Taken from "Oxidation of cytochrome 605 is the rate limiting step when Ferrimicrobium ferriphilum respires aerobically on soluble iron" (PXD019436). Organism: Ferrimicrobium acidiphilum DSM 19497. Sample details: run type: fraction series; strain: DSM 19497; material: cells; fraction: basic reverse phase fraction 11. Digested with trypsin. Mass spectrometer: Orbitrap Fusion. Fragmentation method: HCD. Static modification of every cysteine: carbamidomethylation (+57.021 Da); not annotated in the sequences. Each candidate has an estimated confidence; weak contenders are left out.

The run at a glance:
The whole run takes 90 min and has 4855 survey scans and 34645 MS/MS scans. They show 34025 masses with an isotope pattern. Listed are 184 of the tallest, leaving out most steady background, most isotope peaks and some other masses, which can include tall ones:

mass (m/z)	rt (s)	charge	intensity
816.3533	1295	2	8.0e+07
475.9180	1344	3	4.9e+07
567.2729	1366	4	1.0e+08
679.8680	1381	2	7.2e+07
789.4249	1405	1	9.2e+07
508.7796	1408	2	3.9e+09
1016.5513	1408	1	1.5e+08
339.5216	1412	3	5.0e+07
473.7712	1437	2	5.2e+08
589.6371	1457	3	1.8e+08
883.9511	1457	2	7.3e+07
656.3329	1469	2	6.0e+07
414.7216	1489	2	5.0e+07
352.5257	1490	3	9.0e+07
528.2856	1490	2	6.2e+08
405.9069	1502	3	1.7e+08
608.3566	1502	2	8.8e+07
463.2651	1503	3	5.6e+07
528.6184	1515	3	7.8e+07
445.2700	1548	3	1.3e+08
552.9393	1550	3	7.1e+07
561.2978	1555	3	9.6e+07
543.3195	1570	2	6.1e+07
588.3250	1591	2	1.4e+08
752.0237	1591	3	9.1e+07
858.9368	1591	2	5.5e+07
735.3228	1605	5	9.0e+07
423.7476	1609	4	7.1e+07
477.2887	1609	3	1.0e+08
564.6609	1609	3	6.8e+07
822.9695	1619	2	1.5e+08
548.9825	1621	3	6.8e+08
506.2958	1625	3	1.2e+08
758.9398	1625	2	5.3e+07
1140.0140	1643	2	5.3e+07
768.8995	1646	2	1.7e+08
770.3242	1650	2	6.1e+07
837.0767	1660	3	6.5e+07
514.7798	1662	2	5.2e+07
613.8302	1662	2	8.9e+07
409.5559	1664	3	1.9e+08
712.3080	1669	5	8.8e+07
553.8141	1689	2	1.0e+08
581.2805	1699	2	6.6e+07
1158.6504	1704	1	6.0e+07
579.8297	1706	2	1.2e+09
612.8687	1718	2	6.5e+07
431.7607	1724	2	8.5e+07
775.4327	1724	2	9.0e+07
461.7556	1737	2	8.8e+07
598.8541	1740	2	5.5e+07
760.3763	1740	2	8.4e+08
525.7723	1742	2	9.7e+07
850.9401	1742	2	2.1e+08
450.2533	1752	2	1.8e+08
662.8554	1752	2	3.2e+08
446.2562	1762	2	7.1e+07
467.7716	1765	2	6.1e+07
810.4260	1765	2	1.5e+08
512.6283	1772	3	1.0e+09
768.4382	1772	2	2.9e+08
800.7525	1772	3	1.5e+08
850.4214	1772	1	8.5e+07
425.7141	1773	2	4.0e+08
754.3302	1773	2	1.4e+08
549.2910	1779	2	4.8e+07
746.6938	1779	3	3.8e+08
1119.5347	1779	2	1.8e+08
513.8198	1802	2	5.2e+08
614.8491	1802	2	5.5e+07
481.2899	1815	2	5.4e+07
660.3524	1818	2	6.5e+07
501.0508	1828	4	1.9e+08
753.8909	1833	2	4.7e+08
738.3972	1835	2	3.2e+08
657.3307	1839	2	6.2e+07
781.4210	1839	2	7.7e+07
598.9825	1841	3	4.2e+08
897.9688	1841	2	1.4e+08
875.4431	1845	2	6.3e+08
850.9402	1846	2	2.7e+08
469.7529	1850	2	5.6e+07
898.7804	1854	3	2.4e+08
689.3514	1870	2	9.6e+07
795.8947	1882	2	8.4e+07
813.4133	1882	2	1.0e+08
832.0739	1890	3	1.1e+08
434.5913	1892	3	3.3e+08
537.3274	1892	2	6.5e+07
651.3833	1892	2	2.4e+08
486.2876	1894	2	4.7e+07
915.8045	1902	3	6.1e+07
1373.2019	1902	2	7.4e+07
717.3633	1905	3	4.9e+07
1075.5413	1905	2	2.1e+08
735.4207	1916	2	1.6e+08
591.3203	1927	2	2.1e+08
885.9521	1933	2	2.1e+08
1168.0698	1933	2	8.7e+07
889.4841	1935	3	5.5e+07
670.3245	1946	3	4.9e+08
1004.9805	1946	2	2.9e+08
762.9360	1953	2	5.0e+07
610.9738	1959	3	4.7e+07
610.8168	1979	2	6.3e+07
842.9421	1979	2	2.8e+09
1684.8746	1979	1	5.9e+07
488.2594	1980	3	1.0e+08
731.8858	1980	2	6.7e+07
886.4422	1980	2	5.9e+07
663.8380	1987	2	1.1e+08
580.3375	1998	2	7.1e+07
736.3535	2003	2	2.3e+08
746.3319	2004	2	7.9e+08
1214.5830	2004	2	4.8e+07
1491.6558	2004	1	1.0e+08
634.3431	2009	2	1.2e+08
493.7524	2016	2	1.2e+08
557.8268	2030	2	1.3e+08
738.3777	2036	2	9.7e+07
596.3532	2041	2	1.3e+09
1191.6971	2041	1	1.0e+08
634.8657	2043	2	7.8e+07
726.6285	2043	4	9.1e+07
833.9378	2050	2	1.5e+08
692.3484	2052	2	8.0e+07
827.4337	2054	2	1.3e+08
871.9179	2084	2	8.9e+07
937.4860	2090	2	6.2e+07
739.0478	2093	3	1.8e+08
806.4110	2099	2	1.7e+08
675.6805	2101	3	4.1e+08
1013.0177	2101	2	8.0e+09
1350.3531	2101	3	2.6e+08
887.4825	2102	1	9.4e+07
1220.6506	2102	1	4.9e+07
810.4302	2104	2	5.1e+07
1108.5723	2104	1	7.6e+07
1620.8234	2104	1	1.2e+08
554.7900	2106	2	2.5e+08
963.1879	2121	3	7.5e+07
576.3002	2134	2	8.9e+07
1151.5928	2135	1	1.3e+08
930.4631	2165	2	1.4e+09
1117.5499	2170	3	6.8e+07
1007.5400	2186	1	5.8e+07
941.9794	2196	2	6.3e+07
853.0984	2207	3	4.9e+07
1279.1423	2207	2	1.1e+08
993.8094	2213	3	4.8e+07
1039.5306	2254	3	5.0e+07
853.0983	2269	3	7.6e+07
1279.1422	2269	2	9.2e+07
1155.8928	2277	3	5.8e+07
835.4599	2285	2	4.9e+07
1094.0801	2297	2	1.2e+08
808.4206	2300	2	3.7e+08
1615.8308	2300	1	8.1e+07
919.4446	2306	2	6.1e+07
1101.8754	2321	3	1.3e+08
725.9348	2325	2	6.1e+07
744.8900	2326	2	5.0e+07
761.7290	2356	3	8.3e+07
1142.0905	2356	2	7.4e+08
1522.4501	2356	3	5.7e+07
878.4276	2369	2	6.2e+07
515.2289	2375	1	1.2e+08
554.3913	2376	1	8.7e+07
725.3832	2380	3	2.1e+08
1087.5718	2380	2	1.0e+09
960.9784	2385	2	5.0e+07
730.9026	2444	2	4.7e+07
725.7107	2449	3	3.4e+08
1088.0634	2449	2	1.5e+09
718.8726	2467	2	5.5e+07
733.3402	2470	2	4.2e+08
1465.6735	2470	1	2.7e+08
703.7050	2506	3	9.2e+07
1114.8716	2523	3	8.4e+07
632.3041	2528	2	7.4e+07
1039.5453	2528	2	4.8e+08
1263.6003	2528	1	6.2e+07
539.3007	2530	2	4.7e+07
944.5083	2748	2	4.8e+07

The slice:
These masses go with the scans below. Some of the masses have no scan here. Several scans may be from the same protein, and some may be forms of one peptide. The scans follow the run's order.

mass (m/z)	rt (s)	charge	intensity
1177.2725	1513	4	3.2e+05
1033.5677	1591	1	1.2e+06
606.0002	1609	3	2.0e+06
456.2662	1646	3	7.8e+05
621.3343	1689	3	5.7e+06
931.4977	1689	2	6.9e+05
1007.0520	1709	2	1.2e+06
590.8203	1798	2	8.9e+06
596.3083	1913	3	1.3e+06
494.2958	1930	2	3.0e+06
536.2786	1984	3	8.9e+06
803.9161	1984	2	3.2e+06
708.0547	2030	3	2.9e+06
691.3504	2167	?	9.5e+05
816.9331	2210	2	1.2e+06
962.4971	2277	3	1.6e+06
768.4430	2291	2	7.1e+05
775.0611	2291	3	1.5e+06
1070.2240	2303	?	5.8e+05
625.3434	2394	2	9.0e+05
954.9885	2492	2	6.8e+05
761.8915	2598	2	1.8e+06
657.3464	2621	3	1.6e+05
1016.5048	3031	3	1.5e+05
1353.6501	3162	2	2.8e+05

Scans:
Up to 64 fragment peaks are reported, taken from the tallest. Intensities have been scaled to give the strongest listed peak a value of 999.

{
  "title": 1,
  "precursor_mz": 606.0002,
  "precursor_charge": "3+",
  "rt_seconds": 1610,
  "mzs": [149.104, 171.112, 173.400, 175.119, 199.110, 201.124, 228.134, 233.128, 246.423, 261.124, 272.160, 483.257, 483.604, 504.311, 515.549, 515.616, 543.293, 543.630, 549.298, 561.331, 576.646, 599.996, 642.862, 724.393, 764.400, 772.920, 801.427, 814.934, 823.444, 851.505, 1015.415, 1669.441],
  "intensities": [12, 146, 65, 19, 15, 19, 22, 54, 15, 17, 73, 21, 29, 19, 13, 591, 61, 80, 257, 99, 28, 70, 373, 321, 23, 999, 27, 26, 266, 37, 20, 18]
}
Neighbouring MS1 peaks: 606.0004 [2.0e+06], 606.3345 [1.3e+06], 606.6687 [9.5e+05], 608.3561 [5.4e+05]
Sequence: AVTPYYNRPPQAGLIR [99%]
From: 4-hydroxy-tetrahydrodipicolinate synthase (dapA1, A0A0D8FWS0)
Assigned peaks:
171.112	b2
175.119	y1
201.124	internal VT
233.128	internal PY-CO
261.124	internal PY
272.160	b3
504.311	y9++
515.616	y13+++
549.298	y14+++
561.331	y10++
599.996	p-H2O+++
642.862	y11++
724.393	y12++
764.400	y13-NH3++
772.920	y13++
814.934	y14-NH3++
823.444	y14++
851.505	y8

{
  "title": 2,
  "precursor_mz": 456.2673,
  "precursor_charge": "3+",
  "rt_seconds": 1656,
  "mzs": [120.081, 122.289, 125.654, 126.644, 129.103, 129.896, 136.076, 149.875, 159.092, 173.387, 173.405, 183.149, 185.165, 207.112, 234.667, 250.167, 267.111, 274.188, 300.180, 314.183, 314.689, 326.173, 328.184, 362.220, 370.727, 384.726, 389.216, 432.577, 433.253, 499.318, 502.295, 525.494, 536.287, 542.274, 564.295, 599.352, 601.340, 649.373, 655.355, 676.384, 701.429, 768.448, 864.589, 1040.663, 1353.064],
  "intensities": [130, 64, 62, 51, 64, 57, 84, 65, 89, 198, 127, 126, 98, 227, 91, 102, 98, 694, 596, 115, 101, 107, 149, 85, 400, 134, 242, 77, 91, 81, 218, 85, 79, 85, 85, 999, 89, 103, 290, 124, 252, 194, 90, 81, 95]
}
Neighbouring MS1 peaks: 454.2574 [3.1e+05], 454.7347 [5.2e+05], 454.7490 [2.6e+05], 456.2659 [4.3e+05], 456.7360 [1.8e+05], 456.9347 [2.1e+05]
Sequence: FKHELLPIDVR [99%]
From: Beta-ketoadipyl-CoA thiolase (pcaF1, A0A0D8FWB8)
Assigned peaks:
120.081	F immonium
267.111	internal HE
274.188	y2
300.180	y5++
326.173	internal PID
328.184	b5++
384.726	b6++
389.216	y3
433.253	b7++
502.295	y4
542.274	b4
599.352	y5
655.355	b5
768.448	b6

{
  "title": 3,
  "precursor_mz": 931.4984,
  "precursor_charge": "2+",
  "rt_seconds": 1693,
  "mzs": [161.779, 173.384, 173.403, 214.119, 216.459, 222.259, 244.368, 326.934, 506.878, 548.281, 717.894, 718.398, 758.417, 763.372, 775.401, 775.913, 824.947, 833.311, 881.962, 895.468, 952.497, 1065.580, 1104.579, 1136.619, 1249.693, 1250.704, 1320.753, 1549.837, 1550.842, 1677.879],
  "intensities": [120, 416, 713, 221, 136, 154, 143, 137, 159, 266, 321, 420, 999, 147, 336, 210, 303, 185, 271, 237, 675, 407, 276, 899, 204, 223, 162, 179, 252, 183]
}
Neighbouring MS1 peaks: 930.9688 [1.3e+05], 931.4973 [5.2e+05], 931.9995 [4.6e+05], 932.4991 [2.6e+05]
Sequence: VNVN[Deamidated]GGAIALGHPLGASGTR [98%]
From: Beta-ketoadipyl-CoA thiolase (pcaF1, A0A0D8FWB8)
Assigned peaks:
214.119	b2
548.281	y6
717.894	y16++
718.398	y16++ iso1
758.417	y8
775.401	y17++
824.947	y18++
881.962	y19++
895.468	y9
952.497	y10
1065.580	y11
1104.579	b12
1136.619	y12
1249.693	y13
1250.704	y13 iso1
1320.753	y14

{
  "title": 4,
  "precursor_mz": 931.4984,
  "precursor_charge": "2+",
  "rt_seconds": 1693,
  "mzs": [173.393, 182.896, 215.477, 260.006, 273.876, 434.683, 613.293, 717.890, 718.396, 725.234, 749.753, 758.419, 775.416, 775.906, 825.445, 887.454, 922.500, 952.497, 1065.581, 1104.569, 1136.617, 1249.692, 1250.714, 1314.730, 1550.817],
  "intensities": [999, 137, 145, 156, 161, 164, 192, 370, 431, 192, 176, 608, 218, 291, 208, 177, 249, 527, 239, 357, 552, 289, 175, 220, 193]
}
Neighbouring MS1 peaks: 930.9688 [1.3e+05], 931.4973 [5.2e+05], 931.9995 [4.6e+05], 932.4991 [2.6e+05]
The same precursor as scan 3 and at about the same time. The peaks in common include scan 3's b12, y8, y10, y11, y12, y13, y16++ and y17++.
Sequence: VNVN[Deamidated]GGAIALGHPLGASGTR [90%]
From: Beta-ketoadipyl-CoA thiolase (pcaF1, A0A0D8FWB8)
Assigned peaks:
613.293	b7
717.890	y16++
718.396	y16++ iso1
758.419	y8
775.416	y17++
922.500	p-H2O++
952.497	y10
1065.581	y11
1104.569	b12
1136.617	y12
1249.692	y13
1314.730	b14

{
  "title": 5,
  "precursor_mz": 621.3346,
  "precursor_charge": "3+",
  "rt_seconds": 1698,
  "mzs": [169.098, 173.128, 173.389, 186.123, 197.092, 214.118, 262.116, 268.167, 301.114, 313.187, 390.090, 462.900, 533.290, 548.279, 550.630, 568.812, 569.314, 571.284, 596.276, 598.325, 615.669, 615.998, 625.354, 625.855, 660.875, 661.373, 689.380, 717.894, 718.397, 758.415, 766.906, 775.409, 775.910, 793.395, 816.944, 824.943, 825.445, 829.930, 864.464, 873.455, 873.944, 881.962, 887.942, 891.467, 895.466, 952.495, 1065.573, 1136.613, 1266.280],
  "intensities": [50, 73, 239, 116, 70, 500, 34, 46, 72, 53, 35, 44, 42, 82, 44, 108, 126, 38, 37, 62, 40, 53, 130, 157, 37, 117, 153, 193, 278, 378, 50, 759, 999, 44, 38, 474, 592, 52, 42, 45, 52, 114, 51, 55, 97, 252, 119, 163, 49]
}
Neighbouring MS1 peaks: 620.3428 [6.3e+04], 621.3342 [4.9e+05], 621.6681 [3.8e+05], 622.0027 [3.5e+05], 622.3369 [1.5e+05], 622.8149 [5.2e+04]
The same neutral mass as scan 3, at another charge and at about the same time. Recurring here: that scan's y9, y10, y11, y12, y16++, y17++, y18++ and y19++.
Sequence: VNVN[Deamidated]GGAIALGHPLGASGTR [99%]
From: Beta-ketoadipyl-CoA thiolase (pcaF1, A0A0D8FWB8)
Assigned peaks:
186.123	a2
197.092	b2-NH3
214.118	b2
268.167	internal PLG
301.114	internal N[Deamidated]GGA
313.187	b3
533.290	y11++
548.279	y6
568.812	y12++
569.314	y12++ iso1
625.354	y13++
625.855	y13++ iso1
660.875	y14++
689.380	y15++
717.894	y16++
718.397	y16++ iso1
758.415	y8
775.409	y17++
775.910	y17++ iso1
824.943	y18++
825.445	y18++ iso1
873.455	y19-NH3++
881.962	y19++
895.466	y9
952.495	y10
1065.573	y11
1136.613	y12

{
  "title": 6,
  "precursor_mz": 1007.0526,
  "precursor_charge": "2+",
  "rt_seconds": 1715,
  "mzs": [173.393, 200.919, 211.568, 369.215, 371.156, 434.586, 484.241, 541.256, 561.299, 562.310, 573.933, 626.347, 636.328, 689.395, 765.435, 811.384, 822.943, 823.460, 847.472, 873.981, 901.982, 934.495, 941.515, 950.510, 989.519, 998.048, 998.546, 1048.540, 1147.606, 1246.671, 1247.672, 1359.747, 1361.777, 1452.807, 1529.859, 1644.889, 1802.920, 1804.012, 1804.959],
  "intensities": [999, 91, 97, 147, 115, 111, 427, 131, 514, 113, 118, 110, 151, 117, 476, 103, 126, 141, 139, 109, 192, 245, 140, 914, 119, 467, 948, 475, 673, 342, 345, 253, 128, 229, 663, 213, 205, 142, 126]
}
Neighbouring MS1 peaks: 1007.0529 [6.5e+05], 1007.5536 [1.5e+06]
Sequence: LPGTN[Deamidated]GLLVVNSSAKPSTTR [99%]
From: Uncharacterized protein (FEAC_08130, A0A0D8FWQ7)
Assigned peaks:
369.215	b4
371.156	internal PGTN[Deamidated]
484.241	b5
541.256	b6
561.299	y5
636.328	b7-H2O
689.395	y6
765.435	y15++
822.943	y16++
847.472	y8
901.982	y18++
934.495	y9
941.515	y19-H2O++
950.510	y19++
998.048	p-H2O++
998.546	p-NH3++
1048.540	y10
1147.606	y11
1246.671	y12
1247.672	y12 iso1
1359.747	y13
1452.807	b15
1529.859	y15
1644.889	y16

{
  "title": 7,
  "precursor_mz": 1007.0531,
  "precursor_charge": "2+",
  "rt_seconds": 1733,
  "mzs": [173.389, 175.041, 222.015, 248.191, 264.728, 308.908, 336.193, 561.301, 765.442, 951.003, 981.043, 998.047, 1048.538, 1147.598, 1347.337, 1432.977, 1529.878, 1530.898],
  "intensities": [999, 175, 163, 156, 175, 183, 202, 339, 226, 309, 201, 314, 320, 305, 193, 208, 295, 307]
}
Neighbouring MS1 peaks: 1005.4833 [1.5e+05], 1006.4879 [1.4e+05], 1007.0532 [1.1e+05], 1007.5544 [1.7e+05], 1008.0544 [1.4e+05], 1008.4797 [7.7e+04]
Same precursor as scan 6 and at about the same time. Shared peaks include that scan's y5, y10, y11, y15 and y15++.
Sequence: LPGTN[Deamidated]GLLVVNSSAKPSTTR [60%]
From: Uncharacterized protein (FEAC_08130, A0A0D8FWQ7), if the peptide is right
Assigned peaks:
561.301	y5
765.442	y15++
998.047	p-H2O++
1048.538	y10
1147.598	y11
1529.878	y15

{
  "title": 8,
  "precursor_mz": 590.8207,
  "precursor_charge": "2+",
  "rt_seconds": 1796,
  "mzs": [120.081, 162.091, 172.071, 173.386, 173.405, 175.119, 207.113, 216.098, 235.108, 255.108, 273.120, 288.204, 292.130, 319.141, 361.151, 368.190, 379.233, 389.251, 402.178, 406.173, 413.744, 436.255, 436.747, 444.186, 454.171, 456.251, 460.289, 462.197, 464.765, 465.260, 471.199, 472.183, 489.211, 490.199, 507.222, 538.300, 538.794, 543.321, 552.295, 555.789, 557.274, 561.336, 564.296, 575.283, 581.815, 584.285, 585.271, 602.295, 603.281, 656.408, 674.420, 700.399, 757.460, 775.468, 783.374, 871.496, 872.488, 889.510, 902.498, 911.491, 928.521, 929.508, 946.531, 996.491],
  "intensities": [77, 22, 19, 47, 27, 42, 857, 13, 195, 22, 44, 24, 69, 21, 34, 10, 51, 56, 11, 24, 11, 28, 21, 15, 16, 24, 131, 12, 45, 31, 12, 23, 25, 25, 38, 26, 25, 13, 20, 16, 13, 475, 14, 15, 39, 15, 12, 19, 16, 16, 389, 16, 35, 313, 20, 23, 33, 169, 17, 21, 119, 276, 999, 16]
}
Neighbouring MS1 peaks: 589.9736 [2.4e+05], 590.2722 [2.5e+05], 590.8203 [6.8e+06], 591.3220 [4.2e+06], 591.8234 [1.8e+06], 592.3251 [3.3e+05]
Sequence: SFGNTLTATLR [99%]
From: Leucine/isoleucine/valine transporter permease subunit (FEAC_28870, A0A0D8FR04)
Assigned peaks:
120.081	F immonium
172.071	internal GN
175.119	y1
207.113	a2
216.098	internal NT
235.108	b2
255.108	internal GNT-H2O
273.120	internal GNT
288.204	y2
292.130	b3
319.141	internal FGN
379.233	y7-H2O++
389.251	y3
406.173	b4
436.255	y8-H2O++
436.747	y8-NH3++
460.289	y4
464.765	y9-H2O++
465.260	y9-NH3++
489.211	b5-H2O
490.199	b5-NH3
507.222	b5
538.300	y10-H2O++
538.794	y10-NH3++
543.321	y5-H2O
561.336	y5
581.815	p-H2O++
602.295	b6-H2O
603.281	b6-NH3
656.408	y6-H2O
674.420	y6
757.460	y7-H2O
775.468	y7
871.496	y8-H2O
872.488	y8-NH3
889.510	y8
928.521	y9-H2O
929.508	y9-NH3
946.531	y9

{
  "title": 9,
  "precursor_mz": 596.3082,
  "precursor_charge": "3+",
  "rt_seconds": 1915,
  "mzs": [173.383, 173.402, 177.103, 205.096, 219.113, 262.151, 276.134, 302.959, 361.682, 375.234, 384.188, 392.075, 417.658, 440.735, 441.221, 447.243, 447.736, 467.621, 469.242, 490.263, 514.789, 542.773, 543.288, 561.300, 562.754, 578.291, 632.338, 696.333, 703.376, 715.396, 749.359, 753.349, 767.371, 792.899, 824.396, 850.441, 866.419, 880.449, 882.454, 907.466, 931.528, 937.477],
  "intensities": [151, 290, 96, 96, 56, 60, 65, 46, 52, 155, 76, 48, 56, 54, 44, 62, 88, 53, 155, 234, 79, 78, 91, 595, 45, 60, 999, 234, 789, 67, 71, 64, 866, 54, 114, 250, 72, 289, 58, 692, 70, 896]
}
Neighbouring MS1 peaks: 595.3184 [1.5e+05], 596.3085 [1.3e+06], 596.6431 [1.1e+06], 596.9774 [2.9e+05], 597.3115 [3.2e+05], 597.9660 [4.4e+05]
Sequence: AIHSTADAIGFAAADLSR [99%]
From: Pyruvate kinase (pyk, A0A0D8FYA1)
Assigned peaks:
177.103	internal GF-CO
205.096	internal GF
219.113	internal FA
262.151	y2
276.134	internal GFA
375.234	y3
384.188	b8++
440.735	b9++
469.242	b10++
490.263	y4
542.773	b11++
543.288	y5-H2O
561.300	y5
578.291	b12++
632.338	y6
696.333	b7
703.376	y7
749.359	b8-H2O
767.371	b8
792.899	y16-H2O++
850.441	y8
880.449	b9
907.466	y9
937.477	b10

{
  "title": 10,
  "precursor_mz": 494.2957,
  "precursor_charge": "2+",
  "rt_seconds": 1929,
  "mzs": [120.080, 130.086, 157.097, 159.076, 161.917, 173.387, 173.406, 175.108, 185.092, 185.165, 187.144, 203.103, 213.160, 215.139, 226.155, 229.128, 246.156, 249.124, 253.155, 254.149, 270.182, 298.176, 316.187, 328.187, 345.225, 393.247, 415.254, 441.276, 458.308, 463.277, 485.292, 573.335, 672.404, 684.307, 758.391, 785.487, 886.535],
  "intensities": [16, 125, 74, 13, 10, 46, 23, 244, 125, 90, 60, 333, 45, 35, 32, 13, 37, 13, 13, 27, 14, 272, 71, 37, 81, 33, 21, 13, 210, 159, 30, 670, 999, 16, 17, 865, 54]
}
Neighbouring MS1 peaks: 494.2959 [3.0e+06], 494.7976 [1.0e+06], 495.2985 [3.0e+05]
Sequence: TTIVDLVAR [99%]
From: Imidazole glycerol phosphate synthase subunit HisF (hisF, A0A0D8FRQ2)
Assigned peaks:
175.108	a2
185.092	b2-H2O
185.165	internal IV-CO
187.144	internal TI-CO
203.103	b2
213.160	internal IV
215.139	internal TI
229.128	y2-NH3
246.156	y2
298.176	b3-H2O
316.187	b3
328.187	internal IVD
345.225	y3
393.247	y7++
415.254	b4
458.308	y4
485.292	p-H2O++
573.335	y5
672.404	y6
785.487	y7
886.535	y8

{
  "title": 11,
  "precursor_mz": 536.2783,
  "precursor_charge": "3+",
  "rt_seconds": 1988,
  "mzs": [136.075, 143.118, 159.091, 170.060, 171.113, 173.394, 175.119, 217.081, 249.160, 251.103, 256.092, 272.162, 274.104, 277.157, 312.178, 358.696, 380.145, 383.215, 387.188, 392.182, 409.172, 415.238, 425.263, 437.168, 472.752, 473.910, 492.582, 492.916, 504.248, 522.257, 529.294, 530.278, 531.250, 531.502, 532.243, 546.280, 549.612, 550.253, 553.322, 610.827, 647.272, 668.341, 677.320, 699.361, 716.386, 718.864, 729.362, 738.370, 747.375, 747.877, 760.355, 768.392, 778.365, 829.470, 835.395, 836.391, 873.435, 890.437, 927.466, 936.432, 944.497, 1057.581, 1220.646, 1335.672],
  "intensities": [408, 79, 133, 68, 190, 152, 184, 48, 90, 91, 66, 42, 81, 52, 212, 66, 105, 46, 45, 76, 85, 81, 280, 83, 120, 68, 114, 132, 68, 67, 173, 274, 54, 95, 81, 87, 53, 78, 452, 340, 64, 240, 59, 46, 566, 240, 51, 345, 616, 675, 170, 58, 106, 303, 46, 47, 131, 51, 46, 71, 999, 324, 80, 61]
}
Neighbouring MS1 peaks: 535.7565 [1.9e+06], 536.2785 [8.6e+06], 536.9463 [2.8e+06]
Sequence: LGTDYIDLYQLHR [99%]
From: L-glyceraldehyde 3-phosphate reductase (gpr3, A0A0D8FSN1)
Assigned peaks:
136.075	Y immonium
143.118	a2
171.113	b2
175.119	y1
217.081	internal TD
249.160	internal YI-CO
256.092	internal GTD-H2O
272.162	b3
274.104	internal GTD
277.157	internal YI
312.178	y2
358.696	y5++
380.145	internal TDY
387.188	b4
392.182	internal DYI
415.238	y6++
425.263	y3
437.168	internal GTDY
472.752	y7++
522.257	a5
529.294	y8++
530.278	p-H2O+++
532.243	b5-H2O
550.253	b5
553.322	y4
610.827	y9++
668.341	y10++
699.361	y5-NH3
716.386	y5
718.864	y11++
738.370	y12-H2O++
747.375	y12++
747.877	y12++ iso1
760.355	b7-H2O
778.365	b7
829.470	y6
873.435	b8-H2O
927.466	y7-NH3
944.497	y7
1057.581	y8
1220.646	y9
1335.672	y10

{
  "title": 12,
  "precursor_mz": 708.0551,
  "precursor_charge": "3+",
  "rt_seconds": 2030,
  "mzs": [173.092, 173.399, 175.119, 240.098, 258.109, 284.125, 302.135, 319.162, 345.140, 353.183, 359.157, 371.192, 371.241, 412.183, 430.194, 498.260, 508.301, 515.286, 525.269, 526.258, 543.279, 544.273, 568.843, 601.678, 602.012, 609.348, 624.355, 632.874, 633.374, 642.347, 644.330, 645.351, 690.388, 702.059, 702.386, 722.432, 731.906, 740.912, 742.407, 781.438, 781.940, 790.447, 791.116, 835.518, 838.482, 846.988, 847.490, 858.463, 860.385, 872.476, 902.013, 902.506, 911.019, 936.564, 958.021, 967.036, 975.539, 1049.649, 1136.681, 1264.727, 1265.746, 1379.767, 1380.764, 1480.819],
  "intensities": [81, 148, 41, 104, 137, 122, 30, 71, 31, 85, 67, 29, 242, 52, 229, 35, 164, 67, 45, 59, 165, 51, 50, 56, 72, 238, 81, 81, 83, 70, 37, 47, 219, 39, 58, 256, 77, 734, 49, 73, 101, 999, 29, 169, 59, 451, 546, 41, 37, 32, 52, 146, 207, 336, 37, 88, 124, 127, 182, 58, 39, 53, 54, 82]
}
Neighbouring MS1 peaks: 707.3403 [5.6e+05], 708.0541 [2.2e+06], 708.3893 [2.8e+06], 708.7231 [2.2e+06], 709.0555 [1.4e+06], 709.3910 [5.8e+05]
Sequence: ATEQIVTDQSLTLLTHPVR [99%]
From: Pyruvate kinase (pyk, A0A0D8FYA1)
Assigned peaks:
173.092	b2
175.119	y1
240.098	internal EQ-H2O
258.109	internal EQ
284.125	b3-H2O
302.135	b3
345.140	internal TDQ
353.183	internal EQI-H2O
359.157	internal TEQ
371.192	internal EQI
371.241	y3
412.183	b4-H2O
430.194	b4
508.301	y4
515.286	a5
525.269	b5-H2O
543.279	b5
568.843	y10++
609.348	y5
624.355	y11-NH3++
632.874	y11++
633.374	y11++ iso1
642.347	b6
690.388	y12++
702.059	p-H2O+++
702.386	p-NH3+++
722.432	y6
731.906	y13-H2O++
740.912	y13++
781.438	y14-H2O++
781.940	y14-H2O++ iso1
790.447	y14++
835.518	y7
838.482	y15-NH3++
846.988	y15++
847.490	y15++ iso1
902.013	y16-H2O++
902.506	y16-NH3++
911.019	y16++
936.564	y8
975.539	y17++
1049.649	y9
1136.681	y10
1379.767	y12
1380.764	y12 iso1
1480.819	y13

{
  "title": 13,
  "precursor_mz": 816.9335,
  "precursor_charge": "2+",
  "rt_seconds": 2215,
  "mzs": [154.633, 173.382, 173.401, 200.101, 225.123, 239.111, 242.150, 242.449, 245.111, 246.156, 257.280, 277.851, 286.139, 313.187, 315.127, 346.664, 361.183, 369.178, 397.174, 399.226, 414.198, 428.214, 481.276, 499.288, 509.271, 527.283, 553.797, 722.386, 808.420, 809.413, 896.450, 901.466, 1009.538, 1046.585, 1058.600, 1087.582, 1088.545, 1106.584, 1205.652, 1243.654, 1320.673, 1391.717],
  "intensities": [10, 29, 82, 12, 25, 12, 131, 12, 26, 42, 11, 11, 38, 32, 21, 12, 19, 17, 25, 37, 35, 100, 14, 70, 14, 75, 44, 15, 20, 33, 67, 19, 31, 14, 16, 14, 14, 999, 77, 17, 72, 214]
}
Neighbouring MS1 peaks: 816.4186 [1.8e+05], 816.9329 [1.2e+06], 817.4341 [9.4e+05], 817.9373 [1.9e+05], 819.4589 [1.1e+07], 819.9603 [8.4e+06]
Sequence: LQADVPLSSTLFDAR [99%]
From: Gamma-glutamylputrescine oxidoreductase (puuB1, A0A0D8FYB6)
Assigned peaks:
200.101	internal QA
225.123	b2-NH3
242.150	b2
246.156	y2
286.139	internal ADV
313.187	b3
315.127	internal QAD
361.183	y3
414.198	internal QADV
428.214	b4
499.288	a5
509.271	b5-H2O
527.283	b5
553.797	y10++
722.386	y6
808.420	p-NH3++
809.413	y7
896.450	y8
1009.538	y9
1106.584	y10
1205.652	y11
1320.673	y12
1391.717	y13

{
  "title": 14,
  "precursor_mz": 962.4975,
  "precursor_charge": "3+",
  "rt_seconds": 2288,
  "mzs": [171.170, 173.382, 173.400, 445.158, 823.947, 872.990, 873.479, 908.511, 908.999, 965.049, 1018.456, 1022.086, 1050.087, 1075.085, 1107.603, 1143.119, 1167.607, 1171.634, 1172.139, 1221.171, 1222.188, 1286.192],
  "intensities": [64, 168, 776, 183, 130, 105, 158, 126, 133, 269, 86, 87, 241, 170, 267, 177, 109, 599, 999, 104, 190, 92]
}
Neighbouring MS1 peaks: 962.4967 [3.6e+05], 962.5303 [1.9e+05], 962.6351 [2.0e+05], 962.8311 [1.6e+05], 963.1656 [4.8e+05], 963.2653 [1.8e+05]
Sequence: DAEEVGADGILAVTPYYNRPPQAGLIR [90%]
From: 4-hydroxy-tetrahydrodipicolinate synthase (dapA1, A0A0D8FWS0)
Assigned peaks:
445.158	b4
872.990	y15++
908.511	y16++
965.049	y17++
1050.087	y19++
1107.603	y20++
1143.119	y21++
1171.634	y22++
1172.139	y22++ iso1
1221.171	y23++

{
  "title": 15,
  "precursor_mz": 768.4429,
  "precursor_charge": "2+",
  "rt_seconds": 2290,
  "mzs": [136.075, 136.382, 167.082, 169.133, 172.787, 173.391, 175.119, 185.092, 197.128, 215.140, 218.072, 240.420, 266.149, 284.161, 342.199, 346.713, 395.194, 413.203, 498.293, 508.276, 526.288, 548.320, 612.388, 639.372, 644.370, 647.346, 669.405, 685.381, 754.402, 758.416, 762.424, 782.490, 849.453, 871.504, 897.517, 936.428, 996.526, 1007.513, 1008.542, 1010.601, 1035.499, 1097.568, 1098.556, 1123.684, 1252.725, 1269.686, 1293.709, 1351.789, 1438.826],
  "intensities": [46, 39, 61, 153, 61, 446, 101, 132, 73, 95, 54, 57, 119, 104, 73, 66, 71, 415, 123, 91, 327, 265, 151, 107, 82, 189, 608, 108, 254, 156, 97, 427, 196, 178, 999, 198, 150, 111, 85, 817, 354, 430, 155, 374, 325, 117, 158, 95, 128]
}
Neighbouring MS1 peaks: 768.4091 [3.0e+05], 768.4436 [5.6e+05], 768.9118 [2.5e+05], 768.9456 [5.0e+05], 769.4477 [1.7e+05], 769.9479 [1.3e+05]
Sequence: PSVELIDIGGPALVR [99%]
From: Bifunctional purine biosynthesis protein PurH (purH, A0A0D8FSY9)
Assigned peaks:
167.082	b2-H2O
175.119	y1
185.092	b2
266.149	b3-H2O
284.161	b3
395.194	b4-H2O
413.203	b4
498.293	a5
508.276	b5-H2O
526.288	b5
612.388	y6
639.372	b6
669.405	y7
754.402	b7
782.490	y8
897.517	y9
1010.601	y10
1123.684	y11
1252.725	y12
1351.789	y13
1438.826	y14

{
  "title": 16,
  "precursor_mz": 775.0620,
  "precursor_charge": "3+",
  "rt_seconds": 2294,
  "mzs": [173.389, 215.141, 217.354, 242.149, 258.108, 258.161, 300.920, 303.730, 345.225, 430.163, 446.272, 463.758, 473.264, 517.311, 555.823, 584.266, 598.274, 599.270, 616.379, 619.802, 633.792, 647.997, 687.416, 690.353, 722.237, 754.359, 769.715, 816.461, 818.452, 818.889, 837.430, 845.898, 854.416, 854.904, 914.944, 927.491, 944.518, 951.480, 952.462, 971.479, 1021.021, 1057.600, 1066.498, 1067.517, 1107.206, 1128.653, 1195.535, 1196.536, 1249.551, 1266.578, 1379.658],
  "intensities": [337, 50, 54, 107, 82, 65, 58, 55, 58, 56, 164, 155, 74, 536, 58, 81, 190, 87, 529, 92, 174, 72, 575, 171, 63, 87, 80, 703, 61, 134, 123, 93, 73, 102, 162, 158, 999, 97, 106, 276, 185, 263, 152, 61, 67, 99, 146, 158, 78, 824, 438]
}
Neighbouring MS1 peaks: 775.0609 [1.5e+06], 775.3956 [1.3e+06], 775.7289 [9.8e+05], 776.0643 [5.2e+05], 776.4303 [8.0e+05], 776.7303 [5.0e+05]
Sequence: VYRDGVFNDEAIQEAVATVAR [99%]
From: Guanosine-5'-triphosphate,3'-diphosphate pyrophosphatase (gppA, A0A0D8FYW8)
Assigned peaks:
242.149	internal IQ
258.108	internal QE
345.225	y3
446.272	y4
463.758	y9-H2O++
517.311	y5
555.823	y11-H2O++
598.274	b10++
616.379	y6
633.792	b11++
687.416	y7
690.353	b6
754.359	b13++
816.461	y8
818.889	b14++
837.430	b7
845.898	b15-NH3++
854.416	b15++
927.491	y9-NH3
944.518	y9
951.480	b8
1057.600	y10
1066.498	b9
1128.653	y11
1195.535	b10
1196.536	b10 iso1
1249.551	b11-NH3
1266.578	b11
1379.658	b12

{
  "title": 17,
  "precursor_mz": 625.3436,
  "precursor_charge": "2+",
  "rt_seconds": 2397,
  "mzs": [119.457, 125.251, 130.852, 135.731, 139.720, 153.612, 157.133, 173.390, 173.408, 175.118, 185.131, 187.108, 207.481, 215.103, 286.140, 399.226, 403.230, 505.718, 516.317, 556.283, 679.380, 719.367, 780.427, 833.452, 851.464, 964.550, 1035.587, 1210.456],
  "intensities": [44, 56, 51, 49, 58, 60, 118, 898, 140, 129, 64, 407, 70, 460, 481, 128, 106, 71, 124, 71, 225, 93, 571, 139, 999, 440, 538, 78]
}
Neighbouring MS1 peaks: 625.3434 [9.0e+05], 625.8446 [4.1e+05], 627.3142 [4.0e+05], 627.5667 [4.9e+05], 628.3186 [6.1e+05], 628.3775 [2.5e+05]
Sequence: DVALATYLLDR [99%]
From: Penicillin-binding protein 4 (pbpE, A0A0D8FQP7)
Assigned peaks:
157.133	internal AL-CO
175.118	y1
185.131	internal AL
187.108	a2
215.103	b2
286.140	b3
399.226	b4
403.230	y3
516.317	y4
679.380	y5
780.427	y6
833.452	y7-H2O
851.464	y7
964.550	y8
1035.587	y9

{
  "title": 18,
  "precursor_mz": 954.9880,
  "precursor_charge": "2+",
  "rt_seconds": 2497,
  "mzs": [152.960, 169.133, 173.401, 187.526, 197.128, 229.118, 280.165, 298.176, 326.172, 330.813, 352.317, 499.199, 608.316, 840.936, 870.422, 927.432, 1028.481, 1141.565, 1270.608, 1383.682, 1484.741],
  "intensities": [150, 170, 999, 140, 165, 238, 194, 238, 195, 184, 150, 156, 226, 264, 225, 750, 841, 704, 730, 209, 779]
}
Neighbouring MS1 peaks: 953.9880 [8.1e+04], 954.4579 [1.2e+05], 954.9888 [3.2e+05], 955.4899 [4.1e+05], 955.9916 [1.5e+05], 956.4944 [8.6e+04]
Sequence: VEPVTLELTGFDTFANR [99%]
From: 2',5' RNA ligase family (FEAC_06740, A0A0D8FWA0)
Assigned peaks:
169.133	internal PV-CO
197.128	internal PV
229.118	b2
298.176	a3
326.172	b3
608.316	y5
840.936	y15++
927.432	y8
1028.481	y9
1141.565	y10
1270.608	y11
1383.682	y12
1484.741	y13

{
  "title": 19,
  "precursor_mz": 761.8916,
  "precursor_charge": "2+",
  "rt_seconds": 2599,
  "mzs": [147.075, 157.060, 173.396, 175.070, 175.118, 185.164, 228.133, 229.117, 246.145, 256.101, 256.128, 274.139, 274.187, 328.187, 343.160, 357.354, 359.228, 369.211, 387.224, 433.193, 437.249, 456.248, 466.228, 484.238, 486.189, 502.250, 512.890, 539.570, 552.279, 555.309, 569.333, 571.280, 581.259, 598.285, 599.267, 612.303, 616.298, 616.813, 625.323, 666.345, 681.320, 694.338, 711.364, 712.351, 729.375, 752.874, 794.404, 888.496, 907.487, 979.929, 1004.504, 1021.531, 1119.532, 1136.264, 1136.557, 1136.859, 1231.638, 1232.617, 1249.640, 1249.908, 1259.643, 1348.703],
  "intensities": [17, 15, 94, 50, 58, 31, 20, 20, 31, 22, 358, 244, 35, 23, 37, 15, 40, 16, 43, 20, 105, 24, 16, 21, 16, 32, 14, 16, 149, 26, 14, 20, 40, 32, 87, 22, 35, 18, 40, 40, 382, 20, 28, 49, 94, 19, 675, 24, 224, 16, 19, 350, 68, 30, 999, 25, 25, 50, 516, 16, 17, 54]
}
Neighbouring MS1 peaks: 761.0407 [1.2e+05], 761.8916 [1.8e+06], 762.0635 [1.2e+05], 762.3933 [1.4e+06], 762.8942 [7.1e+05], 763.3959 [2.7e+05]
Sequence: SSVIDNLLEDYVR [99%]
From: Dipeptide transport system permease protein DppB (dppB1, A0A0D8FY02)
Assigned peaks:
147.075	a2
157.060	b2-H2O
175.070	b2
175.118	y1
228.133	internal NL
229.117	internal ID
246.145	a3
256.128	b3-H2O
274.139	b3
274.187	y2
328.187	internal VID
343.160	internal IDN
359.228	a4
369.211	b4-H2O
387.224	b4
437.249	y3
456.248	internal IDNL
484.238	b5-H2O
502.250	b5
552.279	y4
598.285	b6-H2O
599.267	b6-NH3
616.298	b6
616.813	y10-NH3++
625.323	y10++
666.345	y11-NH3++
681.320	y5
711.364	b7-H2O
712.351	b7-NH3
729.375	b7
794.404	y6
907.487	y7
1004.504	y8-NH3
1021.531	y8
1119.532	y9-NH3
1136.557	y9
1231.638	y10-H2O
1232.617	y10-NH3
1249.640	y10
1348.703	y11

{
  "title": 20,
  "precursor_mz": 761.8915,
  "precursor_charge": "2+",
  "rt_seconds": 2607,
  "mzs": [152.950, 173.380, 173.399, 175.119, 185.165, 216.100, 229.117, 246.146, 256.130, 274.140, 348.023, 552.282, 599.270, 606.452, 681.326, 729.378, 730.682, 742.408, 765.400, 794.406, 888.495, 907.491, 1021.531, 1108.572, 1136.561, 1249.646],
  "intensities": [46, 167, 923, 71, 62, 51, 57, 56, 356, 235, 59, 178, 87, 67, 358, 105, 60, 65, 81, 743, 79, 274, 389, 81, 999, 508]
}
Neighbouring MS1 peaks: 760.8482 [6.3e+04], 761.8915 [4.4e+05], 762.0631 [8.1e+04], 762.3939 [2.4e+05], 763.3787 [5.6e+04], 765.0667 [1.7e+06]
Same precursor as scan 19 and at about the same time. The peaks in common include that scan's y1, y4, y5, y6, y7, y8, y9 and y10.
Sequence: SSVIDNLLEDYVR [99%]
From: Dipeptide transport system permease protein DppB (dppB1, A0A0D8FY02)
Assigned peaks:
175.119	y1
229.117	internal ID
246.146	a3
256.130	b3-H2O
274.140	b3
552.282	y4
599.270	b6-NH3
681.326	y5
729.378	b7
794.406	y6
907.491	y7
1021.531	y8
1136.561	y9
1249.646	y10

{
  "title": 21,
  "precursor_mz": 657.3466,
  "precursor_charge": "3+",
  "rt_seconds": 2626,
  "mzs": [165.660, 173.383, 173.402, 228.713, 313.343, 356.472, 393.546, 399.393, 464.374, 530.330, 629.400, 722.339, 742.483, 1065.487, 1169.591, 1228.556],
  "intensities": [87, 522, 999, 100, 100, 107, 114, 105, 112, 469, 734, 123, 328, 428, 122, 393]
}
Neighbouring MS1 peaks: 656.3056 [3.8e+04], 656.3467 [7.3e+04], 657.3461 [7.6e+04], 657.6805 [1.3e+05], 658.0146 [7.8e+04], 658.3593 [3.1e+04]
Sequence: VLHDQELDDYLVELLR [90%]
From: CTP synthase (pyrG, A0A0D8FXI0)
Assigned peaks:
530.330	y4
629.400	y5
742.483	y6
1065.487	b9
1228.556	b10

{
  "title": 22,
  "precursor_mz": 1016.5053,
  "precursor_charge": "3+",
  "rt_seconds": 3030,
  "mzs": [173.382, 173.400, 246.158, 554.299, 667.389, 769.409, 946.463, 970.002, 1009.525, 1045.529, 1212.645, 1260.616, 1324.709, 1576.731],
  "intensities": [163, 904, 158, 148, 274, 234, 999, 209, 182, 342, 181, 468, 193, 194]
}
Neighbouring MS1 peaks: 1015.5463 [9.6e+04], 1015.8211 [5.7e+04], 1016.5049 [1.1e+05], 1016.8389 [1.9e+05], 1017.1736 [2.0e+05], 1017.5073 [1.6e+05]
Sequence: TTIDPQIIDDVIFGCVSQVGEQ[Deamidated]SANIAR [45%]; else TTIDPQIIDDVIFGCVSQVGEQSAN[Deamidated]IAR [35%]
The doubt is over which residue is modified.
From: Beta-ketoadipyl-CoA thiolase (pcaF1, A0A0D8FWB8)
Assigned peaks (best match):
246.158	y2
769.409	b7
946.463	y9
1045.529	y10
1260.616	y12
1324.709	b12
1576.731	y15

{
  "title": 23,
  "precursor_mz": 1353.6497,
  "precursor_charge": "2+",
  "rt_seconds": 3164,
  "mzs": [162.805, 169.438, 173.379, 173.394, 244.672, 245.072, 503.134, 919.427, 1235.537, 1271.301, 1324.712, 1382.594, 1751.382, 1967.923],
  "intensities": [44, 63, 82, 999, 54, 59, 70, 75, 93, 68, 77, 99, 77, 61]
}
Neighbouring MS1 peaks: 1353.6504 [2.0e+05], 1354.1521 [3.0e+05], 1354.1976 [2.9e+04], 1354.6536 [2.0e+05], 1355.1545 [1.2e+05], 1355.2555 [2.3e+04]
Sequence: TTIDPQIIDDVIFGCVSQVGEQSAN [60%]
From: Beta-ketoadipyl-CoA thiolase (pcaF1, A0A0D8FWB8), if the peptide is right
Assigned peaks:
919.427	y9
1235.537	y12
1324.712	b12
1382.594	y13

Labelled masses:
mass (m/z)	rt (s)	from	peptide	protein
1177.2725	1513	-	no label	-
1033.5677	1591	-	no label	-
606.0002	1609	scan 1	AVTPYYNRPPQAGLIR	dapA1
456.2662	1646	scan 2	FKHELLPIDVR	pcaF1
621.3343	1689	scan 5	VNVN[Deamidated]GGAIALGHPLGASGTR	pcaF1
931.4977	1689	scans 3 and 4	VNVN[Deamidated]GGAIALGHPLGASGTR	pcaF1
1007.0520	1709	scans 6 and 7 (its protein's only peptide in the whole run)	LPGTN[Deamidated]GLLVVNSSAKPSTTR	Uncharacterized protein (A0A0D8FWQ7) (rests on one peptide)
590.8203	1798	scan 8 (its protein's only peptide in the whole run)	SFGNTLTATLR	Leucine/isoleucine/valine transporter permease subunit (A0A0D8FR04) (rests on one peptide)
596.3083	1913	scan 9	AIHSTADAIGFAAADLSR	pyk
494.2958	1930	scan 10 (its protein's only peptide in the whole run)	TTIVDLVAR	hisF (rests on one peptide)
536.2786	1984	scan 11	LGTDYIDLYQLHR	gpr3
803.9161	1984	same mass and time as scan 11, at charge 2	LGTDYIDLYQLHR	gpr3
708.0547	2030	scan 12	ATEQIVTDQSLTLLTHPVR	pyk
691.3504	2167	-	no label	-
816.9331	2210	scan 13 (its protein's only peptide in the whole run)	LQADVPLSSTLFDAR	puuB1 (rests on one peptide)
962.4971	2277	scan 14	DAEEVGADGILAVTPYYNRPPQAGLIR	dapA1
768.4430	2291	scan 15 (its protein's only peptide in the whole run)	PSVELIDIGGPALVR	purH (rests on one peptide)
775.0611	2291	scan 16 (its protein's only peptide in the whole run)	VYRDGVFNDEAIQEAVATVAR	gppA (rests on one peptide)
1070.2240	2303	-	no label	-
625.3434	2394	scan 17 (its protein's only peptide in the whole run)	DVALATYLLDR	pbpE (rests on one peptide)
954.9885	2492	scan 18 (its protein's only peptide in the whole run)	VEPVTLELTGFDTFANR	2',5' RNA ligase family (A0A0D8FWA0) (rests on one peptide)
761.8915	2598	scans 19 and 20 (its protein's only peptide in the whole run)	SSVIDNLLEDYVR	dppB1 (rests on one peptide)
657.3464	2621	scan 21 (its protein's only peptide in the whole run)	VLHDQELDDYLVELLR	pyrG (rests on one peptide)
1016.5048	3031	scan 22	TTIDPQIIDDVIFGCVSQVGEQ[Deamidated]SANIAR (site uncertain)	pcaF1
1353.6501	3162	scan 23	TTIDPQIIDDVIFGCVSQVGEQSAN (uncertain)	pcaF1, if the peptide is right

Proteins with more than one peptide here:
- Scans 1 and 14: 2 peptides of 4-hydroxy-tetrahydrodipicolinate synthase (dapA1, A0A0D8FWS0). These scans cover residues 92-118 of its 306 residues.
- Scans 2, 3, 4, 5 and 22: 3 peptides of Beta-ketoadipyl-CoA thiolase (pcaF1, A0A0D8FWB8). These scans cover residues 41-68, 191-201 and 336-355 of its 392 residues. Scan 23 may belong here too.
- Scans 9 and 12: 2 peptides of Pyruvate kinase (pyk, A0A0D8FYA1). These scans cover residues 337-373 of its 491 residues.